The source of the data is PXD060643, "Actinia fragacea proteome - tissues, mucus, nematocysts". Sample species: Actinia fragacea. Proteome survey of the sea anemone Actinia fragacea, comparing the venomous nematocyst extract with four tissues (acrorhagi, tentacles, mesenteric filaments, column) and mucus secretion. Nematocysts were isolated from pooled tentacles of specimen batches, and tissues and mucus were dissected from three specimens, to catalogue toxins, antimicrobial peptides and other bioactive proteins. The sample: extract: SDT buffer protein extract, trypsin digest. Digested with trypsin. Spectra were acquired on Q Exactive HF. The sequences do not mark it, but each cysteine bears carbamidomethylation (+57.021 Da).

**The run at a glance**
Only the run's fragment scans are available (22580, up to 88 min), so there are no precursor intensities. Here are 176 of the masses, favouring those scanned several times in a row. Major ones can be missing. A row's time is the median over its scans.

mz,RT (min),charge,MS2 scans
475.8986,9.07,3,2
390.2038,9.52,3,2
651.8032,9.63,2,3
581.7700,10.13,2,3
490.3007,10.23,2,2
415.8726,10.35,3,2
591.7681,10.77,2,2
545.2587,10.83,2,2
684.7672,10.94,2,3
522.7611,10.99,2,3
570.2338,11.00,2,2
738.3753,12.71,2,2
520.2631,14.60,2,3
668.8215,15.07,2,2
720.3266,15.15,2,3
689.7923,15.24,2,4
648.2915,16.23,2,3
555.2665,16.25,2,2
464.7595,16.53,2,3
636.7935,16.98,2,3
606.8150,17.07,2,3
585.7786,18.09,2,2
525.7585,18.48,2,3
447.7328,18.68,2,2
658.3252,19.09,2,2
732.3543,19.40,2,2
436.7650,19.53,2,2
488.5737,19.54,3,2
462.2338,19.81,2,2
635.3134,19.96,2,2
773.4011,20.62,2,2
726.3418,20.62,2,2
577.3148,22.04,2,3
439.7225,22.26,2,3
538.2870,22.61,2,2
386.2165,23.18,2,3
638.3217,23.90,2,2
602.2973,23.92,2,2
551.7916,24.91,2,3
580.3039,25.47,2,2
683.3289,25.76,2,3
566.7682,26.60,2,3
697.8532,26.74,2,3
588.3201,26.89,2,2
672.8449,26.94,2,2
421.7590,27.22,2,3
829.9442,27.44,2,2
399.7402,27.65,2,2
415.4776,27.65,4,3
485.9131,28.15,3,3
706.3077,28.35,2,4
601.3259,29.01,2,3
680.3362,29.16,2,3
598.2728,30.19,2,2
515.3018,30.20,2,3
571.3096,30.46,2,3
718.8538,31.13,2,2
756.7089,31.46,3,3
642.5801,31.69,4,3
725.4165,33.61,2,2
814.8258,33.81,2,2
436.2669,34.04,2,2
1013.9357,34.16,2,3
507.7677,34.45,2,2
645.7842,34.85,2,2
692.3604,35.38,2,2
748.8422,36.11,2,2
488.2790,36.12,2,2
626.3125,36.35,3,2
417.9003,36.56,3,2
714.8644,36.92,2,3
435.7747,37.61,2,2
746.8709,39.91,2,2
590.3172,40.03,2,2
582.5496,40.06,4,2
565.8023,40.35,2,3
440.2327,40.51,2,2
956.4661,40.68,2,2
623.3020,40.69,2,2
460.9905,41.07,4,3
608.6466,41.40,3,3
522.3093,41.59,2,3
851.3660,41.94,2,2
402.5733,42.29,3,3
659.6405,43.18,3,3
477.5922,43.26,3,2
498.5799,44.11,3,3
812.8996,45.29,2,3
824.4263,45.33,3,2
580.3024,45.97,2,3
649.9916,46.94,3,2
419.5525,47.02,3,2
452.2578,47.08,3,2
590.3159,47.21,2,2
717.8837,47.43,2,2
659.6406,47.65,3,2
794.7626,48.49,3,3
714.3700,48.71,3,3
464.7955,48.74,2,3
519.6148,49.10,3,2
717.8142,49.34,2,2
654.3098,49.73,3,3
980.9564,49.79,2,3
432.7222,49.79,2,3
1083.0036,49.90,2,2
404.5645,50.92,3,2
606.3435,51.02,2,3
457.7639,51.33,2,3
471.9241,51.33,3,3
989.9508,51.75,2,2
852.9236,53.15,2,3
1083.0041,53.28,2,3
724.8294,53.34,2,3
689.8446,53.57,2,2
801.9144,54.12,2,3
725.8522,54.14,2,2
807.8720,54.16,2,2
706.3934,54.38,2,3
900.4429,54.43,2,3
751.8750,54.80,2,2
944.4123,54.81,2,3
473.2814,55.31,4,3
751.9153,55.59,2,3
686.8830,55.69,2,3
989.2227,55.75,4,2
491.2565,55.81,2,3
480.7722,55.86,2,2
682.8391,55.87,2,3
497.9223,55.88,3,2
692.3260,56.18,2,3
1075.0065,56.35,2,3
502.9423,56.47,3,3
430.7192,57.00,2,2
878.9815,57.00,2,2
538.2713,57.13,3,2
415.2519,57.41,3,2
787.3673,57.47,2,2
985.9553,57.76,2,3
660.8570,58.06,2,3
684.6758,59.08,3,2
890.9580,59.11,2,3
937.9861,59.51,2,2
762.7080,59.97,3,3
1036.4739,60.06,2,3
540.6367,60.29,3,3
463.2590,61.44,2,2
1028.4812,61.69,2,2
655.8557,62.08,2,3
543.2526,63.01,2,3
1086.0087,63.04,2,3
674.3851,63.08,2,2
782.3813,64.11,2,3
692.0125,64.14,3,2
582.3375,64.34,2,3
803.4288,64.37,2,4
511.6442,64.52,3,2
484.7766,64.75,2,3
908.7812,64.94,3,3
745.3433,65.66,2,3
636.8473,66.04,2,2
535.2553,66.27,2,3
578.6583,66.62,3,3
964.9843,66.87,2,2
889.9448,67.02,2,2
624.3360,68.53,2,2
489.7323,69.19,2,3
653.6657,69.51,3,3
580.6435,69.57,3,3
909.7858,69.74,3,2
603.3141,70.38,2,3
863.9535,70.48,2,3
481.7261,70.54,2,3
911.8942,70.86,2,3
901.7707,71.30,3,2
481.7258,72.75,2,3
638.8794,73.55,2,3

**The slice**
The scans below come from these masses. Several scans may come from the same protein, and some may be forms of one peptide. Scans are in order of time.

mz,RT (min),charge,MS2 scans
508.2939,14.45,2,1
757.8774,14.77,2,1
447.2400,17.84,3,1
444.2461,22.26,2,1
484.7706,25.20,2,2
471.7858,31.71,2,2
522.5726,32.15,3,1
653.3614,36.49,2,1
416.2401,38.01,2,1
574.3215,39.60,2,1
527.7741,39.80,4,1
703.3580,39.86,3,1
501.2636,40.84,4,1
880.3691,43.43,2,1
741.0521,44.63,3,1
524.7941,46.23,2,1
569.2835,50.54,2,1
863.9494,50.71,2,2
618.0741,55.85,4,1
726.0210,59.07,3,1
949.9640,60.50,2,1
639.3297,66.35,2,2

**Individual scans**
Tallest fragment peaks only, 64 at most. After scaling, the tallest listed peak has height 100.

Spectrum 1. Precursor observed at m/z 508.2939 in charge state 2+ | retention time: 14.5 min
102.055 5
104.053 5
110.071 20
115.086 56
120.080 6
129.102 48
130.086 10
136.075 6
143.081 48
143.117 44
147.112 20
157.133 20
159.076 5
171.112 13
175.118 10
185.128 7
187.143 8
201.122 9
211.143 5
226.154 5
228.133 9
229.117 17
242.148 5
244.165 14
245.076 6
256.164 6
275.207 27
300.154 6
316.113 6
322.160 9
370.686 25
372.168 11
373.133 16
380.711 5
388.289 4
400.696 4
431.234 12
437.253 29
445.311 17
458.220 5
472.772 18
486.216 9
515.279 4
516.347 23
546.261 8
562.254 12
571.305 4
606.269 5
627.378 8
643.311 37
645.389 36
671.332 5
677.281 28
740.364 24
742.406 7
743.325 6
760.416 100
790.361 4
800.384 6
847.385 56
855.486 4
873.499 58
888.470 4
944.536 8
Rank 1: AALDEAGIKK
Reliability: 99%
Not ruled out: -
Source protein: Betaine--homocysteine S-methyltransferase 1-like isoform X1 (LOC116297504, A0A6P8I1E8, Actinia tenebrosa)
Labelled peaks:
  102.06 imm. E
  115.09 a2
  129.10 y1-H2O
  130.09 y1-NH3
  143.08 b2
  143.12 int GI-CO
  147.11 y1
  157.13 int AL-CO
  171.11 int GI
  185.13 int AL
  201.12 int LD-CO
  229.12 int LD
  242.15 int AGI
  245.08 int DE
  256.16 b3
  275.21 y2
  300.15 int ALD
  316.11 int DEA
  373.13 int DEAG
  380.71 y7++
  388.29 y3
  437.25 y8++
  445.31 y4
  472.77 y9++
  516.35 y5
  627.38 y6-H2O
  645.39 y6
  742.41 y7-H2O
  760.42 y7
  855.49 y8-H2O
  873.50 y8
  944.54 y9

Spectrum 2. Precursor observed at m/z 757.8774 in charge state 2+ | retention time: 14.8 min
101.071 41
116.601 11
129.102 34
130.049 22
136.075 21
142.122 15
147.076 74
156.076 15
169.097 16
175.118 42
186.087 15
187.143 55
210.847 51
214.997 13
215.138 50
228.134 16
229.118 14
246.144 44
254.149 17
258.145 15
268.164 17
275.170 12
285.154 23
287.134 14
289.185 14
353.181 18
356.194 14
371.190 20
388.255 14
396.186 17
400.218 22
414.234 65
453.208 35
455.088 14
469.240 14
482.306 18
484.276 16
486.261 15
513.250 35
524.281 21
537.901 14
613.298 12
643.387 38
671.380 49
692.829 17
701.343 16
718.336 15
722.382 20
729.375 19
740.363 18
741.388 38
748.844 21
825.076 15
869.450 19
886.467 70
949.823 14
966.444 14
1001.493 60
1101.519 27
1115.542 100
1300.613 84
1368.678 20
Rank 1: unidentified

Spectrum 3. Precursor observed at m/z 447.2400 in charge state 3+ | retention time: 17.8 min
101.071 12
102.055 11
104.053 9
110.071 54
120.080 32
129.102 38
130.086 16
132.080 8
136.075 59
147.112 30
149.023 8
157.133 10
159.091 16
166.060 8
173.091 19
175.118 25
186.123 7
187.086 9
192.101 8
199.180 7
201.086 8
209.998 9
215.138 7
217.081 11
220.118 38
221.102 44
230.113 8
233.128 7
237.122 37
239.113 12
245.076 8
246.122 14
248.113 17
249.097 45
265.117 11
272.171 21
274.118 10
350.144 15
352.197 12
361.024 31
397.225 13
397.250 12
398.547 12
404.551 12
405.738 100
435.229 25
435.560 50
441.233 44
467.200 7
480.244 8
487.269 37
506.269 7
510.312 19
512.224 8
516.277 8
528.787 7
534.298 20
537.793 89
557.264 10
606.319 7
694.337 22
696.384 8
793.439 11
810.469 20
Rank 1: QHTYPWVRPR
Reliability: 99%
Not ruled out: -
Source protein: Betaine--homocysteine S-methyltransferase 1-like isoform X1 (LOC116297504, A0A6P8I1E8, Actinia tenebrosa)
Labelled peaks:
  101.07 a1
  110.07 imm. H
  136.08 imm. Y
  159.09 imm. W
  175.12 y1
  221.10 int HT-H2O
  237.12 int TY-CO
  239.11 int HT
  248.11 b2-H2O
  249.10 b2-NH3
  265.12 int TY
  272.17 y2
  350.14 b3-NH3
  397.23 y6-NH3++
  404.55 y9+++
  405.74 y6++
  441.23 p-H2O+++
  487.27 y7++
  510.31 y4-NH3
  512.22 b4-H2O
  528.79 y8-H2O++
  537.79 y8++
  606.32 y9++
  696.38 y5-NH3
  793.44 y6-NH3
  810.47 y6

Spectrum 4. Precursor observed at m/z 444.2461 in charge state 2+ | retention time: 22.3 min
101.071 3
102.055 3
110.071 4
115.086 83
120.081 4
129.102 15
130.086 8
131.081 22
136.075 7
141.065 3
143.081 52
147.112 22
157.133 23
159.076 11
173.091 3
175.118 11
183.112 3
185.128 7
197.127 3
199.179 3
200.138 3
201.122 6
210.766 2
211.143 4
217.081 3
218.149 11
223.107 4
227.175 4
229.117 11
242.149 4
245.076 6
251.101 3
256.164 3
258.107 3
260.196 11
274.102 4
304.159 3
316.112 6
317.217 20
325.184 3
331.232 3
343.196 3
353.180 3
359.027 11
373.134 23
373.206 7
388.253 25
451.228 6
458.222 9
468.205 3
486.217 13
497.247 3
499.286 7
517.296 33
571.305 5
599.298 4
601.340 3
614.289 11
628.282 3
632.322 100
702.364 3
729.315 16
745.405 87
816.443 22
Relative to scan 1, this peptide measures about 128.10 Da lighter. Shared peaks include that scan's b2, b3 and y1. Shifted by that mass: that scan's y3 to 260.20 (y2 here), y4 to 317.22 (y3 here), y5 to 388.25 (y4 here), y6 to 517.30 (y5 here), y7 to 632.32 (y6 here).
Rank 1: AALDEAGIK
Reliability: 99%
Not ruled out: -
Source protein: Betaine--homocysteine S-methyltransferase 1-like isoform X1 (LOC116297504, A0A6P8I1E8, Actinia tenebrosa)
Labelled peaks:
  102.06 imm. E
  115.09 a2
  129.10 y1-H2O
  130.09 y1-NH3
  143.08 b2
  147.11 y1
  157.13 int AL-CO
  185.13 int AL
  201.12 int LD-CO
  217.08 int DE-CO
  229.12 int LD
  242.15 int AGI
  245.08 int DE
  256.16 b3
  258.11 int EAG
  260.20 y2
  316.11 int DEA
  317.22 y3
  353.18 b4-H2O
  373.13 int DEAG
  373.21 y7++
  388.25 y4
  499.29 y5-H2O
  517.30 y5
  632.32 y6
  745.41 y7
  816.44 y8

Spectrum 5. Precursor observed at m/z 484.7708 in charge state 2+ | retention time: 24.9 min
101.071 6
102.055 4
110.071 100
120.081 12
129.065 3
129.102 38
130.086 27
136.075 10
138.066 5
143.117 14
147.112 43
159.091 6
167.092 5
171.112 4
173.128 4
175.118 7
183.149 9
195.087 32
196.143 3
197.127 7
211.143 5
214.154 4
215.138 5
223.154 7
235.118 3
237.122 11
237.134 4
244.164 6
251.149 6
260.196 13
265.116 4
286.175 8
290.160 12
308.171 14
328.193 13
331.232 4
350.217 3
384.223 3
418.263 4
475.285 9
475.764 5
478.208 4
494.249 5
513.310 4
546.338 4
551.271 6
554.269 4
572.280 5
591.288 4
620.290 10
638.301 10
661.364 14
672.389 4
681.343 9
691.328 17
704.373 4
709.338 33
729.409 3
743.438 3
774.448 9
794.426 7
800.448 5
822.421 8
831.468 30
Rank 1: HGLWGSALK
Reliability: 99%
Not ruled out: -
Source protein: Betaine--homocysteine S-methyltransferase 1-like isoform X1 (LOC116297504, A0A6P8I1E8, Actinia tenebrosa)
Labelled peaks:
  110.07 imm. H
  129.10 y1-H2O
  130.09 y1-NH3
  143.12 int GL-CO
  147.11 y1
  159.09 imm. W
  167.09 a2
  171.11 int GL
  195.09 b2
  260.20 y2
  290.16 b3-H2O
  308.17 b3
  331.23 y3
  418.26 y4
  475.29 y5
  475.76 p-H2O++
  494.25 b4
  551.27 b5
  620.29 b6-H2O
  638.30 b6
  661.36 y6
  681.34 a7
  691.33 b7-H2O
  709.34 b7
  774.45 y7
  794.43 a8
  822.42 b8
  831.47 y8

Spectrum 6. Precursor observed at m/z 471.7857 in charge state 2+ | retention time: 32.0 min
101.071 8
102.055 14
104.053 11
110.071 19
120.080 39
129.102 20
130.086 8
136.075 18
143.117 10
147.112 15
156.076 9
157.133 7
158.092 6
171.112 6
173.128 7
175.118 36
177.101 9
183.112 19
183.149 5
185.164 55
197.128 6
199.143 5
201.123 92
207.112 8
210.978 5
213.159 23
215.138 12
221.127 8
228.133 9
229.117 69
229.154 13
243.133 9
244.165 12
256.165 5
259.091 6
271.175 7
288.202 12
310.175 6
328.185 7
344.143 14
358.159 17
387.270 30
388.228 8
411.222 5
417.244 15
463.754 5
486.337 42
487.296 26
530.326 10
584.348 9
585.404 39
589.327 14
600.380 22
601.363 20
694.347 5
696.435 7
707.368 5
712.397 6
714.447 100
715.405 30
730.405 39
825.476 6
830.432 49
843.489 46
Rank 1: VEEVVVIR
Reliability: 99%
Not ruled out: -
Source protein: Actin-interacting protein 1 (LOC116298675, A0A6P8ICY5, Actinia tenebrosa)
Labelled peaks:
  102.06 imm. E
  158.09 y1-NH3
  175.12 y1
  185.16 int VI-CO
  199.14 int VV
  201.12 a2
  213.16 int VI
  229.12 b2
  259.09 int EE
  271.18 y2-NH3
  288.20 y2
  310.18 int EVV-H2O
  328.19 int EVV
  358.16 b3
  387.27 y3
  486.34 y4
  585.40 y5
  696.44 y6-H2O
  714.45 y6
  825.48 y7-H2O
  843.49 y7

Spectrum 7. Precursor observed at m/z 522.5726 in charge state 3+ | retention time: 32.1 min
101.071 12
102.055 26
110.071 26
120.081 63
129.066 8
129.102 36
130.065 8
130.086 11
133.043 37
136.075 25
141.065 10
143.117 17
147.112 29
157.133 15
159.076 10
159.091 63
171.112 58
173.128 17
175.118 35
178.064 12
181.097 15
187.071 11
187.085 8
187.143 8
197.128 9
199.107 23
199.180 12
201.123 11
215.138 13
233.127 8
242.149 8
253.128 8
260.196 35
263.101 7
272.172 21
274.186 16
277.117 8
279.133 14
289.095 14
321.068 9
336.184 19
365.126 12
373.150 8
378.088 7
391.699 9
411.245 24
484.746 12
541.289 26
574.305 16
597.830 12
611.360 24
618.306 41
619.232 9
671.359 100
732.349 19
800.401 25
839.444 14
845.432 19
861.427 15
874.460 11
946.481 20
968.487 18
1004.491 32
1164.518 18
Rank 1: IGACCGFEPYHVR
Reliability: 99%
Not ruled out: -
Source protein: Betaine--homocysteine S-methyltransferase 1-like isoform X1 (LOC116297504, A0A6P8I1E8, Actinia tenebrosa)
Labelled peaks:
  102.06 imm. E
  110.07 imm. H
  120.08 imm. F
  133.04 imm. C(cam)
  136.08 imm. Y
  143.12 a2
  171.11 b2
  175.12 y1
  242.15 b3
  274.19 y2
  289.10 int GAC
  336.18 y5++
  365.13 int CGF
  378.09 int CCG
  391.70 y6-H2O++
  411.25 y3
  574.31 y4
  619.23 b6
  671.36 y5
  800.40 y6
  1004.49 y8
  1164.52 y9

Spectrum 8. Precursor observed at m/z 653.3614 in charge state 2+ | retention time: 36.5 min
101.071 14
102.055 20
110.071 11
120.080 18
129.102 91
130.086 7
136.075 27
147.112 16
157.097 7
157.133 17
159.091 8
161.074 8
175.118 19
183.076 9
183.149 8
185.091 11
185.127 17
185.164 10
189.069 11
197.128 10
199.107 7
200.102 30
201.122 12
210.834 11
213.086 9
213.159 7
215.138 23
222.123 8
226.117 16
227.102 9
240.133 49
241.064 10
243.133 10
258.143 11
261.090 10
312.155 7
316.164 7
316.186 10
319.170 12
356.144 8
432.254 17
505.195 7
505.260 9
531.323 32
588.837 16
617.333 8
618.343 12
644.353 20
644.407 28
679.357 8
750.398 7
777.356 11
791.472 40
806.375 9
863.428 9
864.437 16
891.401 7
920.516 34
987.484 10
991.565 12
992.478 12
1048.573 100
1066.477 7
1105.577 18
Rank 1: EKGAEFIVLGSR
Reliability: 99%
Not ruled out: -
Source protein: Uncharacterized protein LOC116304096 (LOC116304096, A0A6P8IR66, Actinia tenebrosa)
Labelled peaks:
  102.06 a1
  120.08 imm. F
  175.12 y1
  185.16 int IV-CO
  213.16 int IV
  240.13 b2-H2O
  258.14 b2
  319.17 y3
  432.25 y4
  531.32 y5
  588.84 y11++
  644.35 p-H2O++
  644.41 y6
  791.47 y7
  920.52 y8
  1048.57 y10

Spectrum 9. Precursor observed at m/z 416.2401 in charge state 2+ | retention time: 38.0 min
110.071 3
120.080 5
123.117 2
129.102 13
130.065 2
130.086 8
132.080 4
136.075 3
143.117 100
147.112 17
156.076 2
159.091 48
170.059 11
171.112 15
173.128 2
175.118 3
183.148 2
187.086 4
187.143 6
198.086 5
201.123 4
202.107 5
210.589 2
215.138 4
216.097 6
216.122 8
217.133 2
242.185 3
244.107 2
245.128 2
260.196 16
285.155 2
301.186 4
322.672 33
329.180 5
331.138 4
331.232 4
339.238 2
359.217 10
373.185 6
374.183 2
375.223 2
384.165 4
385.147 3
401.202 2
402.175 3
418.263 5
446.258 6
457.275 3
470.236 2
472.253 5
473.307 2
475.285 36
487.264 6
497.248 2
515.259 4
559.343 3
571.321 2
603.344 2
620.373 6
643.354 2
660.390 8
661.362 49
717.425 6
Against scan 5, the neutral mass is about 137.06 Da lighter. The peaks in common include scan 5's y1, y2, y3, y4, y5 and y6. Shifted by that mass: that scan's b3 to 171.11 (b2 here).
Rank 1: GLWGSALK
Reliability: 99%
Not ruled out: -
Source protein: Betaine--homocysteine S-methyltransferase 1-like isoform X1 (LOC116297504, A0A6P8I1E8, Actinia tenebrosa)
Labelled peaks:
  129.10 y1-H2O
  130.09 y1-NH3
  143.12 a2
  147.11 y1
  159.09 imm. W
  171.11 b2
  198.09 int GSA-H2O
  201.12 y4-NH3++
  216.10 int GSA
  242.19 y2-H2O
  244.11 int WG
  260.20 y2
  322.67 y6-NH3++
  329.18 int GSAL
  331.14 int WGS
  331.23 y3
  402.18 int WGSA
  418.26 y4
  457.28 y5-H2O
  475.29 y5
  643.35 y6-H2O
  661.36 y6

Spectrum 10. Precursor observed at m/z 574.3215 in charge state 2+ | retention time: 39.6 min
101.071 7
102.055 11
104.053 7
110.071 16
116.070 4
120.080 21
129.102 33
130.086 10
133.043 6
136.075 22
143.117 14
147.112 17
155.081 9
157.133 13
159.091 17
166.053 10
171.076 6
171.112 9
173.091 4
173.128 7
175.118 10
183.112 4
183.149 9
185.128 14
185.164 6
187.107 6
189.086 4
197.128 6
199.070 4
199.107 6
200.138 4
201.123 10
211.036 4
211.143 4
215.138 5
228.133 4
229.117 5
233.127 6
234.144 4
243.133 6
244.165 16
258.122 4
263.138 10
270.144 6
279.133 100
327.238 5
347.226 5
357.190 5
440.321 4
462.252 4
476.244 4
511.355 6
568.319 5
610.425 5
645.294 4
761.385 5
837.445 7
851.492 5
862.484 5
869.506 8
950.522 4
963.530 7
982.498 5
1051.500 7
Rank 1: KVVLAVDGSPY
Reliability: 99%
Not ruled out: -
Source protein: Uncharacterized protein LOC116304096 (LOC116304096, A0A6P8IR66, Actinia tenebrosa)
Labelled peaks:
  136.08 imm. Y
  211.14 b2-NH3
  279.13 y2
  327.24 b3
  440.32 b4
  511.36 b5
  610.43 b6
  851.49 b9-H2O
  869.51 b9

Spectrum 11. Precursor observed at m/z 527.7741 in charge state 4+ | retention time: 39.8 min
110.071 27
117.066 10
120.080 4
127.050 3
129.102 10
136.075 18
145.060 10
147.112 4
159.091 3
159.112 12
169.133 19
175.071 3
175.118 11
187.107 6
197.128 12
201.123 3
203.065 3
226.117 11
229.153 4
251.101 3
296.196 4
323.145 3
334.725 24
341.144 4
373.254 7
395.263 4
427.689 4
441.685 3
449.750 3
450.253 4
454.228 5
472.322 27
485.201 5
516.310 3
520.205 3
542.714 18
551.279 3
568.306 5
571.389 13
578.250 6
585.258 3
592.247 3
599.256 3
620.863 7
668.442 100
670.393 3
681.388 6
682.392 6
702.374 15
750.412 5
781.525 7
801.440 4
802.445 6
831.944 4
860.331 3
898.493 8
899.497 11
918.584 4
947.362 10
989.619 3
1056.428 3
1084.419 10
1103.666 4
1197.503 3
Rank 1: GSVSDYCVHNAHIPVVVVR
Reliability: 99%
Not ruled out: -
Source protein: Uncharacterized protein LOC116304096 (LOC116304096, A0A6P8IR66, Actinia tenebrosa)
Labelled peaks:
  110.07 imm. H
  117.07 a2
  127.05 b2-H2O
  136.08 imm. Y
  145.06 b2
  159.11 int SV-CO
  169.13 int PV-CO
  175.07 int SD-CO
  175.12 y1
  187.11 int SV
  197.13 int PV
  203.07 int SD
  226.12 b3-H2O
  296.20 int PVV
  323.15 int HNA
  334.73 y6++
  373.25 y3
  395.26 int PVVV
  472.32 y4
  571.39 y5
  620.86 y11++
  668.44 y6
  670.39 y12++
  750.41 y13++
  781.53 y7
  831.94 y14++
  918.58 y8
  989.62 y9
  1103.67 y10

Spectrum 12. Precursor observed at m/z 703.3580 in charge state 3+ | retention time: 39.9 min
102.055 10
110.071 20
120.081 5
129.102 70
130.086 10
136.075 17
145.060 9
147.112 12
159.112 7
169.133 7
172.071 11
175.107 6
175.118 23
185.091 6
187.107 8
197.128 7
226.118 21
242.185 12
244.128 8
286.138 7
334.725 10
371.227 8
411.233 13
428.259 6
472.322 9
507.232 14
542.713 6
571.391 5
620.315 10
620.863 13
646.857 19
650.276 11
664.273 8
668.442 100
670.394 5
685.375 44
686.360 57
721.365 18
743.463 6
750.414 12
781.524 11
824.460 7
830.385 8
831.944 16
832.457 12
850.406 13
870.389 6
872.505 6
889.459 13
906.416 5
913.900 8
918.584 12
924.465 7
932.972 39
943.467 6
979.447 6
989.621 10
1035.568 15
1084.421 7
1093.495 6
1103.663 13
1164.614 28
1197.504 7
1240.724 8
Same neutral mass as scan 11, in a different charge state and at about the same time. The peaks in common include that scan's y7, y8, y9, y10, y11++, y12++, y13++ and y14++.
Rank 1: GSVSDYCVHNAHIPVVVVR
Reliability: 90%
Not ruled out: -
Source protein: Uncharacterized protein LOC116304096 (LOC116304096, A0A6P8IR66, Actinia tenebrosa)
Labelled peaks:
  110.07 imm. H
  136.08 imm. Y
  145.06 b2
  159.11 int SV-CO
  169.13 int PV-CO
  175.12 y1
  187.11 int SV
  197.13 int PV
  226.12 b3-H2O
  244.13 b3
  334.73 y6++
  472.32 y4
  571.39 y5
  620.86 y11++
  664.27 b12++
  668.44 y6
  670.39 y12++
  750.41 y13++
  781.52 y7
  831.94 y14++
  889.46 y15++
  918.58 y8
  924.47 y16-NH3++
  932.97 y16++
  989.62 y9
  1103.66 y10
  1240.72 y11

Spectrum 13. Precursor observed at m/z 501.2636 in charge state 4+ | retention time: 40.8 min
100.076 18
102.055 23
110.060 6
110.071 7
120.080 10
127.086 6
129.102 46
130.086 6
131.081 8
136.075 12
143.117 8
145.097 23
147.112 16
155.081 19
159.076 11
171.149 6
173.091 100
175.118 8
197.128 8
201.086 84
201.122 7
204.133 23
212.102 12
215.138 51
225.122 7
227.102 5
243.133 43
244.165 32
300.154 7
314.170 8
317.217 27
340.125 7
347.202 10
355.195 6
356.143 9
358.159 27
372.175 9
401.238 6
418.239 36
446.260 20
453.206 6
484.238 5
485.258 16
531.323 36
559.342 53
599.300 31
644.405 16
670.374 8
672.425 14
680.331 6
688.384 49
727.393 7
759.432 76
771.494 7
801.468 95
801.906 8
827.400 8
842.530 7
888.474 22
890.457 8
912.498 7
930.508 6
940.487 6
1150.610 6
Rank 1: ATGGLDSHIFIYKPEEPK
Reliability: 90%
Not ruled out: -
Source protein: Actin-interacting protein 1 (LOC116298675, A0A6P8ICY5, Actinia tenebrosa)
Labelled peaks:
  102.06 imm. E
  110.07 imm. H
  120.08 imm. F
  129.10 y1-H2O
  130.09 y1-NH3
  136.08 imm. Y
  145.10 a2
  147.11 y1
  155.08 b2-H2O
  173.09 b2
  212.10 b3-H2O
  244.17 y2
  300.15 y5++
  340.13 int DSH
  355.20 y3-H2O
  356.14 int PEE
  453.21 int LDSH
  484.24 y4-H2O
  599.30 y5
  727.39 y6
  801.91 y13++
  890.46 y7
  1150.61 y9

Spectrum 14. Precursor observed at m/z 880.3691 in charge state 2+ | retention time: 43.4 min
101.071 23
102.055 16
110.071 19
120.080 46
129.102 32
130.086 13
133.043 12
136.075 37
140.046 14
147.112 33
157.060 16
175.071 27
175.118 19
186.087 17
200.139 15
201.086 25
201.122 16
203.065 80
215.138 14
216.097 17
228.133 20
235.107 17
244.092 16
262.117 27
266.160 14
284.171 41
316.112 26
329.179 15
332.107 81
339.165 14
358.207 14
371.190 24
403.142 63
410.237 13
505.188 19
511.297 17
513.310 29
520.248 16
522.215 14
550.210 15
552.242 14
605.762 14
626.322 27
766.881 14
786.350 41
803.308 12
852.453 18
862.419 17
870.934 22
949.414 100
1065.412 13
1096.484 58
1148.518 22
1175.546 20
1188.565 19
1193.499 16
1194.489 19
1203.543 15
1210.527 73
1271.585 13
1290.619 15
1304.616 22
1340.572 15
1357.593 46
Rank 1: SDEAFNFYCDNLHK
Reliability: 99%
Not ruled out: -
Source protein: Uncharacterized protein LOC116304096 (LOC116304096, A0A6P8IR66, Actinia tenebrosa)
Labelled peaks:
  102.06 imm. E
  110.07 imm. H
  120.08 imm. F
  129.10 y1-H2O
  130.09 y1-NH3
  133.04 imm. C(cam)
  136.08 imm. Y
  147.11 y1
  175.07 a2
  200.14 int NL-CO
  201.09 int EA
  203.07 b2
  228.13 int NL
  262.12 int FN
  266.16 y2-H2O
  284.17 y2
  316.11 int DEA
  332.11 b3
  403.14 b4
  511.30 y4
  522.22 a5
  550.21 b5
  605.76 y9++
  626.32 y5
  786.35 y6
  949.41 y7
  1096.48 y8
  1193.50 y9-NH3
  1210.53 y9
  1340.57 y10-NH3
  1357.59 y10

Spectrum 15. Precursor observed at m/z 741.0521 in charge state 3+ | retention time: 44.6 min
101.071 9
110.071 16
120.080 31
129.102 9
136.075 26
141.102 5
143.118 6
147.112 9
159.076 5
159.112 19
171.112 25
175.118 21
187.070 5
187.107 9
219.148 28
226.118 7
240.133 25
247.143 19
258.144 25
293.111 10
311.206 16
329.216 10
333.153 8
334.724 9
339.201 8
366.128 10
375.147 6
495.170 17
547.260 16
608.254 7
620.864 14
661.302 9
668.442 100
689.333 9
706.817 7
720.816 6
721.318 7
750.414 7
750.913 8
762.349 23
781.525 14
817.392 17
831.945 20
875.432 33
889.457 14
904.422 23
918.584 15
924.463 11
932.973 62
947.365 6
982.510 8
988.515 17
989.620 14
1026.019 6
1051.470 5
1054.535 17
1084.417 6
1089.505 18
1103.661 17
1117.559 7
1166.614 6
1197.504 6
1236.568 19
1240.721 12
Compared with scan 11, this peptide measures about 113.07 Da heavier. Recurring here: scan 11's y6++, y7, y8, y9, y10, y11++, y13++ and y14++.
Rank 1: LGSVSDYCVHNAHIPVVVVR
Reliability: 90%
Not ruled out: -
Source protein: Uncharacterized protein LOC116304096 (LOC116304096, A0A6P8IR66, Actinia tenebrosa)
Labelled peaks:
  110.07 imm. H
  136.08 imm. Y
  143.12 a2
  159.11 int SV-CO
  171.11 b2
  175.12 y1
  187.11 int SV
  240.13 b3-H2O
  258.14 b3
  334.72 y6++
  339.20 b4-H2O
  366.13 int SDY
  608.25 b11-NH3++
  620.86 y11++
  668.44 y6
  720.82 b13++
  721.32 b13++ isotope
  750.41 y13++
  750.91 y13++ isotope
  781.53 y7
  831.95 y14++
  889.46 y15++
  918.58 y8
  924.46 y16-NH3++
  932.97 y16++
  982.51 y17++
  989.62 y9
  1026.02 y18++
  1054.54 y19++
  1103.66 y10
  1240.72 y11

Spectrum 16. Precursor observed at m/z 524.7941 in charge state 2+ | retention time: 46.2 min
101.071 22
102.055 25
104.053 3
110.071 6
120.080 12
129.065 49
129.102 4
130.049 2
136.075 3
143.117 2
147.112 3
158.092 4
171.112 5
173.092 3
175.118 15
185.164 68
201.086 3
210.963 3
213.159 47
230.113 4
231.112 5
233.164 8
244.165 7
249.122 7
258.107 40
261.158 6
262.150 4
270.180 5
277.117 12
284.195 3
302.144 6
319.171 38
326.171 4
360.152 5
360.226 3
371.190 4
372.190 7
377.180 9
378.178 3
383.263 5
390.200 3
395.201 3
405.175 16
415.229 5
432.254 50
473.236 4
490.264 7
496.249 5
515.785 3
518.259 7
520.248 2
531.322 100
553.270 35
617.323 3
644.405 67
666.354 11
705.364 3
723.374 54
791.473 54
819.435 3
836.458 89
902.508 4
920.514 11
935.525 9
Compared with scan 8, this peptide measures about 257.13 Da lighter. Shared peaks include that scan's y1, y3, y4, y5, y6, y7 and y8.
Rank 1: GAEFIVLGSR
Reliability: 99%
Not ruled out: -
Source protein: Uncharacterized protein LOC116304096 (LOC116304096, A0A6P8IR66, Actinia tenebrosa)
Labelled peaks:
  101.07 a2
  102.06 imm. E
  120.08 imm. F
  129.07 b2
  143.12 int LG-CO
  158.09 y1-NH3
  171.11 int LG
  173.09 int AE-CO
  175.12 y1
  185.16 int IV-CO
  201.09 int AE
  213.16 int IV
  230.11 a3
  233.16 int FI-CO
  249.12 int EF-CO
  258.11 b3
  261.16 int FI
  262.15 y2
  270.18 int VLG
  277.12 int EF
  302.14 y3-NH3
  319.17 y3
  360.23 int FIV
  372.19 int EFI-H2O
  377.18 a4
  383.26 int IVLG
  390.20 int EFI
  405.18 b4
  415.23 y4-NH3
  432.25 y4
  490.26 a5
  515.79 p-H2O++
  518.26 b5
  531.32 y5
  617.32 b6
  644.41 y6
  791.47 y7
  902.51 y8-H2O
  920.51 y8

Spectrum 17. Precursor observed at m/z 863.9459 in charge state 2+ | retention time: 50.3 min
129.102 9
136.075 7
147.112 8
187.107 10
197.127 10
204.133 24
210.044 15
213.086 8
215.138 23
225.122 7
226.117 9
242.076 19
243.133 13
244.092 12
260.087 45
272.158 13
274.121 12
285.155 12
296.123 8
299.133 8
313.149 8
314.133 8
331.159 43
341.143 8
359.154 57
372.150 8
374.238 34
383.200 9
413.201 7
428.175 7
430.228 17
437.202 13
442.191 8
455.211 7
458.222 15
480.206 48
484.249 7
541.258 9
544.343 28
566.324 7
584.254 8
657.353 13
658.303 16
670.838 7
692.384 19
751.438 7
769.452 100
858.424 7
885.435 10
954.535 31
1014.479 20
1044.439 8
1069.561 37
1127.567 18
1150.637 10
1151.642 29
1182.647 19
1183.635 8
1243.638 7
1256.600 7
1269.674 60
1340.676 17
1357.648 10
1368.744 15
Rank 1: GSDVVSLDGQPQGLGLGK
Reliability: 90%
Not ruled out: -
Source protein: Actin-interacting protein 1 (LOC116298675, A0A6P8ICY5, Actinia tenebrosa)
Labelled peaks:
  129.10 y1-H2O
  147.11 y1
  187.11 y2-NH3
  204.13 y2
  226.12 int QP
  242.08 b3-H2O
  260.09 b3
  331.16 a4
  341.14 b4-H2O
  359.15 b4
  374.24 y4
  430.23 a5
  458.22 b5
  544.34 y6
  566.32 int PQGLGL
  769.45 y8
  954.54 y10
  1069.56 y11
  1182.65 y12
  1269.67 y13
  1368.74 y14

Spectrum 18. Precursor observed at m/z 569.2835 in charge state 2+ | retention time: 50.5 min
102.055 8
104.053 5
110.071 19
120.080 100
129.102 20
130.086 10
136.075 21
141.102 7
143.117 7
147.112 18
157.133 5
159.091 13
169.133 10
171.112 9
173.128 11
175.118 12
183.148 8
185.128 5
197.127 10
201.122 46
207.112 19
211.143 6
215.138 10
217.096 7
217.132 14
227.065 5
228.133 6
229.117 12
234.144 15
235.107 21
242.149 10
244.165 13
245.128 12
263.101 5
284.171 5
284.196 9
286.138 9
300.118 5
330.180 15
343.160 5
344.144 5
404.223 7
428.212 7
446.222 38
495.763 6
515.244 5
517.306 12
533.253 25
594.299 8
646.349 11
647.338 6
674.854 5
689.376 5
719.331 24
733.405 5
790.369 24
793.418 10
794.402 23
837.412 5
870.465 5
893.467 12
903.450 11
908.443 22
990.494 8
Rank 1: FSLAWSPDSK
Reliability: 99%
Not ruled out: -
Source protein: Actin-interacting protein 1 (LOC116298675, A0A6P8ICY5, Actinia tenebrosa)
Labelled peaks:
  120.08 imm. F
  129.10 y1-H2O
  130.09 y1-NH3
  147.11 y1
  157.13 int LA-CO
  159.09 imm. W
  173.13 int SL-CO
  185.13 int LA
  201.12 int SL
  207.11 a2
  217.10 b2-H2O
  234.14 y2
  235.11 b2
  300.12 int SPD
  330.18 b3-H2O
  428.21 y4-H2O
  446.22 y4
  515.24 y5-H2O
  533.25 y5
  719.33 y6
  790.37 y7
  903.45 y8

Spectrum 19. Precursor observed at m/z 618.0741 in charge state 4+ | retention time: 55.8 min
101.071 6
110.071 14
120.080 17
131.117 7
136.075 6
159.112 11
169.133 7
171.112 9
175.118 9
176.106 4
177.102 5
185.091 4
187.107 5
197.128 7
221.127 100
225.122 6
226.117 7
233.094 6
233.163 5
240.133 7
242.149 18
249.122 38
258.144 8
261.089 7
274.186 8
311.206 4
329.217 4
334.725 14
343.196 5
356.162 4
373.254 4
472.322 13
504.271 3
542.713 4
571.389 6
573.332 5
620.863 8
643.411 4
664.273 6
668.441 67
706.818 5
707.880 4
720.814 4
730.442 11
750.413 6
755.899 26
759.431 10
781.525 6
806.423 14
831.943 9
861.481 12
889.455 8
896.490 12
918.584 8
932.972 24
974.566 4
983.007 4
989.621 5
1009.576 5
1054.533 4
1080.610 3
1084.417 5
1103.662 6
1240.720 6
Relative to scan 15, the neutral mass is about 248.13 Da heavier. Shared peaks include scan 15's y10, y11, y11++, y13++, y14++, y15++, y16++ and y19++.
Rank 1: TFLGSVSDYCVHNAHIPVVVVR
Reliability: 99%
Not ruled out: -
Source protein: Uncharacterized protein LOC116304096 (LOC116304096, A0A6P8IR66, Actinia tenebrosa)
Labelled peaks:
  110.07 imm. H
  120.08 imm. F
  136.08 imm. Y
  159.11 int SV-CO
  169.13 int PV-CO
  171.11 int LG
  175.12 y1
  187.11 int SV
  197.13 int PV
  221.13 a2
  240.13 int LGS-H2O
  249.12 b2
  258.14 int LGS
  274.19 y2
  334.73 y6++
  373.25 y3
  472.32 y4
  571.39 y5
  620.86 y11++
  668.44 y6
  750.41 y13++
  781.53 y7
  831.94 y14++
  889.46 y15++
  918.58 y8
  932.97 y16++
  989.62 y9
  1054.53 y19++
  1103.66 y10
  1240.72 y11

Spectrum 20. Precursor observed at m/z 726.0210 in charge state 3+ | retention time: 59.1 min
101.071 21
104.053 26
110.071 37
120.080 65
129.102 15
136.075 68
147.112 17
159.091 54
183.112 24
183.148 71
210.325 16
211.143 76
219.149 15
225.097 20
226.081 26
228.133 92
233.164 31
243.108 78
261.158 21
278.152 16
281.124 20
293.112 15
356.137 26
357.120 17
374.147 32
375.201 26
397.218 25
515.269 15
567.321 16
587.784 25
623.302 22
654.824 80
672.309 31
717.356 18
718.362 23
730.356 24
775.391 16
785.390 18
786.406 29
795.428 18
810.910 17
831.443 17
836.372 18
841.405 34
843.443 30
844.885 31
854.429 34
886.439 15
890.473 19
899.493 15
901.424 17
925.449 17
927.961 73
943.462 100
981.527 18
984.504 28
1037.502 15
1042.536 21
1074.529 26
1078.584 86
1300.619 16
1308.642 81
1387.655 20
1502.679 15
Rank 1: GAVFLWDSGSNVGTIEQHMK
Reliability: 99%
Not ruled out: -
Source protein: Actin-interacting protein 1 (LOC116298675, A0A6P8ICY5, Actinia tenebrosa)
Labelled peaks:
  101.07 a2
  104.05 imm. M
  110.07 imm. H
  120.08 imm. F
  129.10 y1-H2O
  147.11 y1
  159.09 imm. W
  228.13 b3
  278.15 y2
  375.20 b4
  672.31 y5
  785.39 y6
  836.37 y15-NH3++
  844.89 y15++
  886.44 y7
  901.42 y16++
  925.45 y8-H2O
  943.46 y8
  1042.54 y9
  1300.62 y12
  1387.66 y13
  1502.68 y14

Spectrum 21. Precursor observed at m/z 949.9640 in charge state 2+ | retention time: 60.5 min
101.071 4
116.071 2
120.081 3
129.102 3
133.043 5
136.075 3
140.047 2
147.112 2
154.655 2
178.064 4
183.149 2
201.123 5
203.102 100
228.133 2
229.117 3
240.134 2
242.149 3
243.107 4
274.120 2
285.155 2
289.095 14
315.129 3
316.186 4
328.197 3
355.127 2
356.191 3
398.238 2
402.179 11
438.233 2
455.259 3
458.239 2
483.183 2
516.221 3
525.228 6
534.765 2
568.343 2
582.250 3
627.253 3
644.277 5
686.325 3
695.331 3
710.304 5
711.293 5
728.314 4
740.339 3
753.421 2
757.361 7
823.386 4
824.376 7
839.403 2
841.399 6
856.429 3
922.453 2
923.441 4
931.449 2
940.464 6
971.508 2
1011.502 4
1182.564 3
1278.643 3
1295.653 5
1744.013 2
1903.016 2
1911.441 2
Rank 1: EVANEGGALVAGNICQIPS
Reliability: 99%
Not ruled out: -
Source protein: Betaine--homocysteine S-methyltransferase 1-like isoform X1 (LOC116297504, A0A6P8I1E8, Actinia tenebrosa)
Labelled peaks:
  101.07 imm. Q
  133.04 imm. C(cam)
  201.12 a2
  203.10 y2
  228.13 int NI
  229.12 b2
  242.15 int QI
  243.11 int AGN
  274.12 int IC
  285.16 int VAN
  289.10 int CQ
  315.13 int ANE
  316.19 y3
  356.19 int AGNI
  402.18 int ICQ
  516.22 int NICQ
  525.23 b5-H2O
  582.25 b6-H2O
  710.30 b8-H2O
  711.29 b8-NH3
  728.31 b8
  823.39 b9-H2O
  824.38 b9-NH3
  841.40 b9
  922.45 b10-H2O
  923.44 b10-NH3
  940.46 b10
  1011.50 b11
  1182.56 b13
  1278.64 b14-NH3
  1295.65 b14

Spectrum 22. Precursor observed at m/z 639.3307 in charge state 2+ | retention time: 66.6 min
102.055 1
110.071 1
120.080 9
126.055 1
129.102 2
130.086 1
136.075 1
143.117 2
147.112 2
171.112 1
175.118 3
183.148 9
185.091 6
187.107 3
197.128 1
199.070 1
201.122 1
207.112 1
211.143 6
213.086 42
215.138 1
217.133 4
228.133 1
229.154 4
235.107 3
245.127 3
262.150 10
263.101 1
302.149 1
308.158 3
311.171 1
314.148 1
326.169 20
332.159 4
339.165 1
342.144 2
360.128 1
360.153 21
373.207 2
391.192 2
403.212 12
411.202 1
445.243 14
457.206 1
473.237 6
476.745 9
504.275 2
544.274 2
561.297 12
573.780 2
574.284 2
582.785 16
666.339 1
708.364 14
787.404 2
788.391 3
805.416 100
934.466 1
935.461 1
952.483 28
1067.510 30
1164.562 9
Rank 1: LPDFPFGLESR
Reliability: 99%
Not ruled out: -
Source protein: Betaine--homocysteine S-methyltransferase 1-like isoform X1 (LOC116297504, A0A6P8I1E8, Actinia tenebrosa)
Labelled peaks:
  102.06 imm. E
  120.08 imm. F
  143.12 int GL-CO
  171.11 int GL
  175.12 y1
  183.15 a2
  185.09 int PD-CO
  211.14 b2
  213.09 int PD
  217.13 int FP-CO
  235.11 int DF-CO
  245.13 int FP
  262.15 y2
  263.10 int DF
  302.15 int PFG
  308.16 b3-H2O
  326.17 b3
  360.15 int PDF
  391.19 y3
  403.21 y7++
  445.24 a4
  457.21 int PDFP
  473.24 b4
  476.75 y8++
  504.28 y4
  544.27 y5-NH3
  561.30 y5
  573.78 y10-H2O++
  574.28 y10-H2O++ isotope
  582.79 y10++
  708.36 y6
  787.40 y7-H2O
  788.39 y7-NH3
  805.42 y7
  934.47 y8-H2O
  935.46 y8-NH3
  952.48 y8
  1067.51 y9
  1164.56 y10

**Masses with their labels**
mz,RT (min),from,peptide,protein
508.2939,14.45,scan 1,AALDEAGIKK,Betaine--homocysteine S-methyltransferase 1-like isoform X1 (A0A6P8I1E8)
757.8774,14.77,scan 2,not assigned,-
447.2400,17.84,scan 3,QHTYPWVRPR,Betaine--homocysteine S-methyltransferase 1-like isoform X1 (A0A6P8I1E8)
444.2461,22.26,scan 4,AALDEAGIK,Betaine--homocysteine S-methyltransferase 1-like isoform X1 (A0A6P8I1E8)
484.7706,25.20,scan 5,HGLWGSALK,Betaine--homocysteine S-methyltransferase 1-like isoform X1 (A0A6P8I1E8)
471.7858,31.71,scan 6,VEEVVVIR,Actin-interacting protein 1 (A0A6P8ICY5)
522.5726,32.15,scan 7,IGACCGFEPYHVR,Betaine--homocysteine S-methyltransferase 1-like isoform X1 (A0A6P8I1E8)
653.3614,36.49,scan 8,EKGAEFIVLGSR,Uncharacterized protein LOC116304096 (A0A6P8IR66)
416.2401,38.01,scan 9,GLWGSALK,Betaine--homocysteine S-methyltransferase 1-like isoform X1 (A0A6P8I1E8)
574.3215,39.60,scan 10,KVVLAVDGSPY,Uncharacterized protein LOC116304096 (A0A6P8IR66)
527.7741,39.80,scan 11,GSVSDYCVHNAHIPVVVVR,Uncharacterized protein LOC116304096 (A0A6P8IR66)
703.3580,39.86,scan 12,GSVSDYCVHNAHIPVVVVR,Uncharacterized protein LOC116304096 (A0A6P8IR66)
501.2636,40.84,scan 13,ATGGLDSHIFIYKPEEPK,Actin-interacting protein 1 (A0A6P8ICY5)
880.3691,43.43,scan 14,SDEAFNFYCDNLHK,Uncharacterized protein LOC116304096 (A0A6P8IR66)
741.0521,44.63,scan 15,LGSVSDYCVHNAHIPVVVVR,Uncharacterized protein LOC116304096 (A0A6P8IR66)
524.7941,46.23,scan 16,GAEFIVLGSR,Uncharacterized protein LOC116304096 (A0A6P8IR66)
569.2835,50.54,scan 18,FSLAWSPDSK,Actin-interacting protein 1 (A0A6P8ICY5)
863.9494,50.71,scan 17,GSDVVSLDGQPQGLGLGK,Actin-interacting protein 1 (A0A6P8ICY5)
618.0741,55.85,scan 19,TFLGSVSDYCVHNAHIPVVVVR,Uncharacterized protein LOC116304096 (A0A6P8IR66)
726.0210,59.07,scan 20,GAVFLWDSGSNVGTIEQHMK,Actin-interacting protein 1 (A0A6P8ICY5)
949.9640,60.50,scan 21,EVANEGGALVAGNICQIPS,Betaine--homocysteine S-methyltransferase 1-like isoform X1 (A0A6P8I1E8)
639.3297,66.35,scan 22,LPDFPFGLESR,Betaine--homocysteine S-methyltransferase 1-like isoform X1 (A0A6P8I1E8)

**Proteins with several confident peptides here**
- Scans 1, 3, 4, 5, 7, 9, 21 and 22: 8 peptides of Betaine--homocysteine S-methyltransferase 1-like isoform X1 (LOC116297504, A0A6P8I1E8, Actinia tenebrosa). These scans cover residues 102-120, 226-235, 261-271, 293-305 and 325-343 of its 408 residues.
- Scans 6, 13, 17, 18 and 20: 5 peptides of Actin-interacting protein 1 (LOC116298675, A0A6P8ICY5, Actinia tenebrosa). These scans cover residues 128-147, 399-416, 425-432, 536-545 and 548-565 of its 607 residues.
- Scans 8, 10, 11, 12, 14, 15, 16 and 19: 7 peptides of Uncharacterized protein LOC116304096 (LOC116304096, A0A6P8IR66, Actinia tenebrosa). These scans cover residues 5-29, 113-124 and 132-153 of its 168 residues.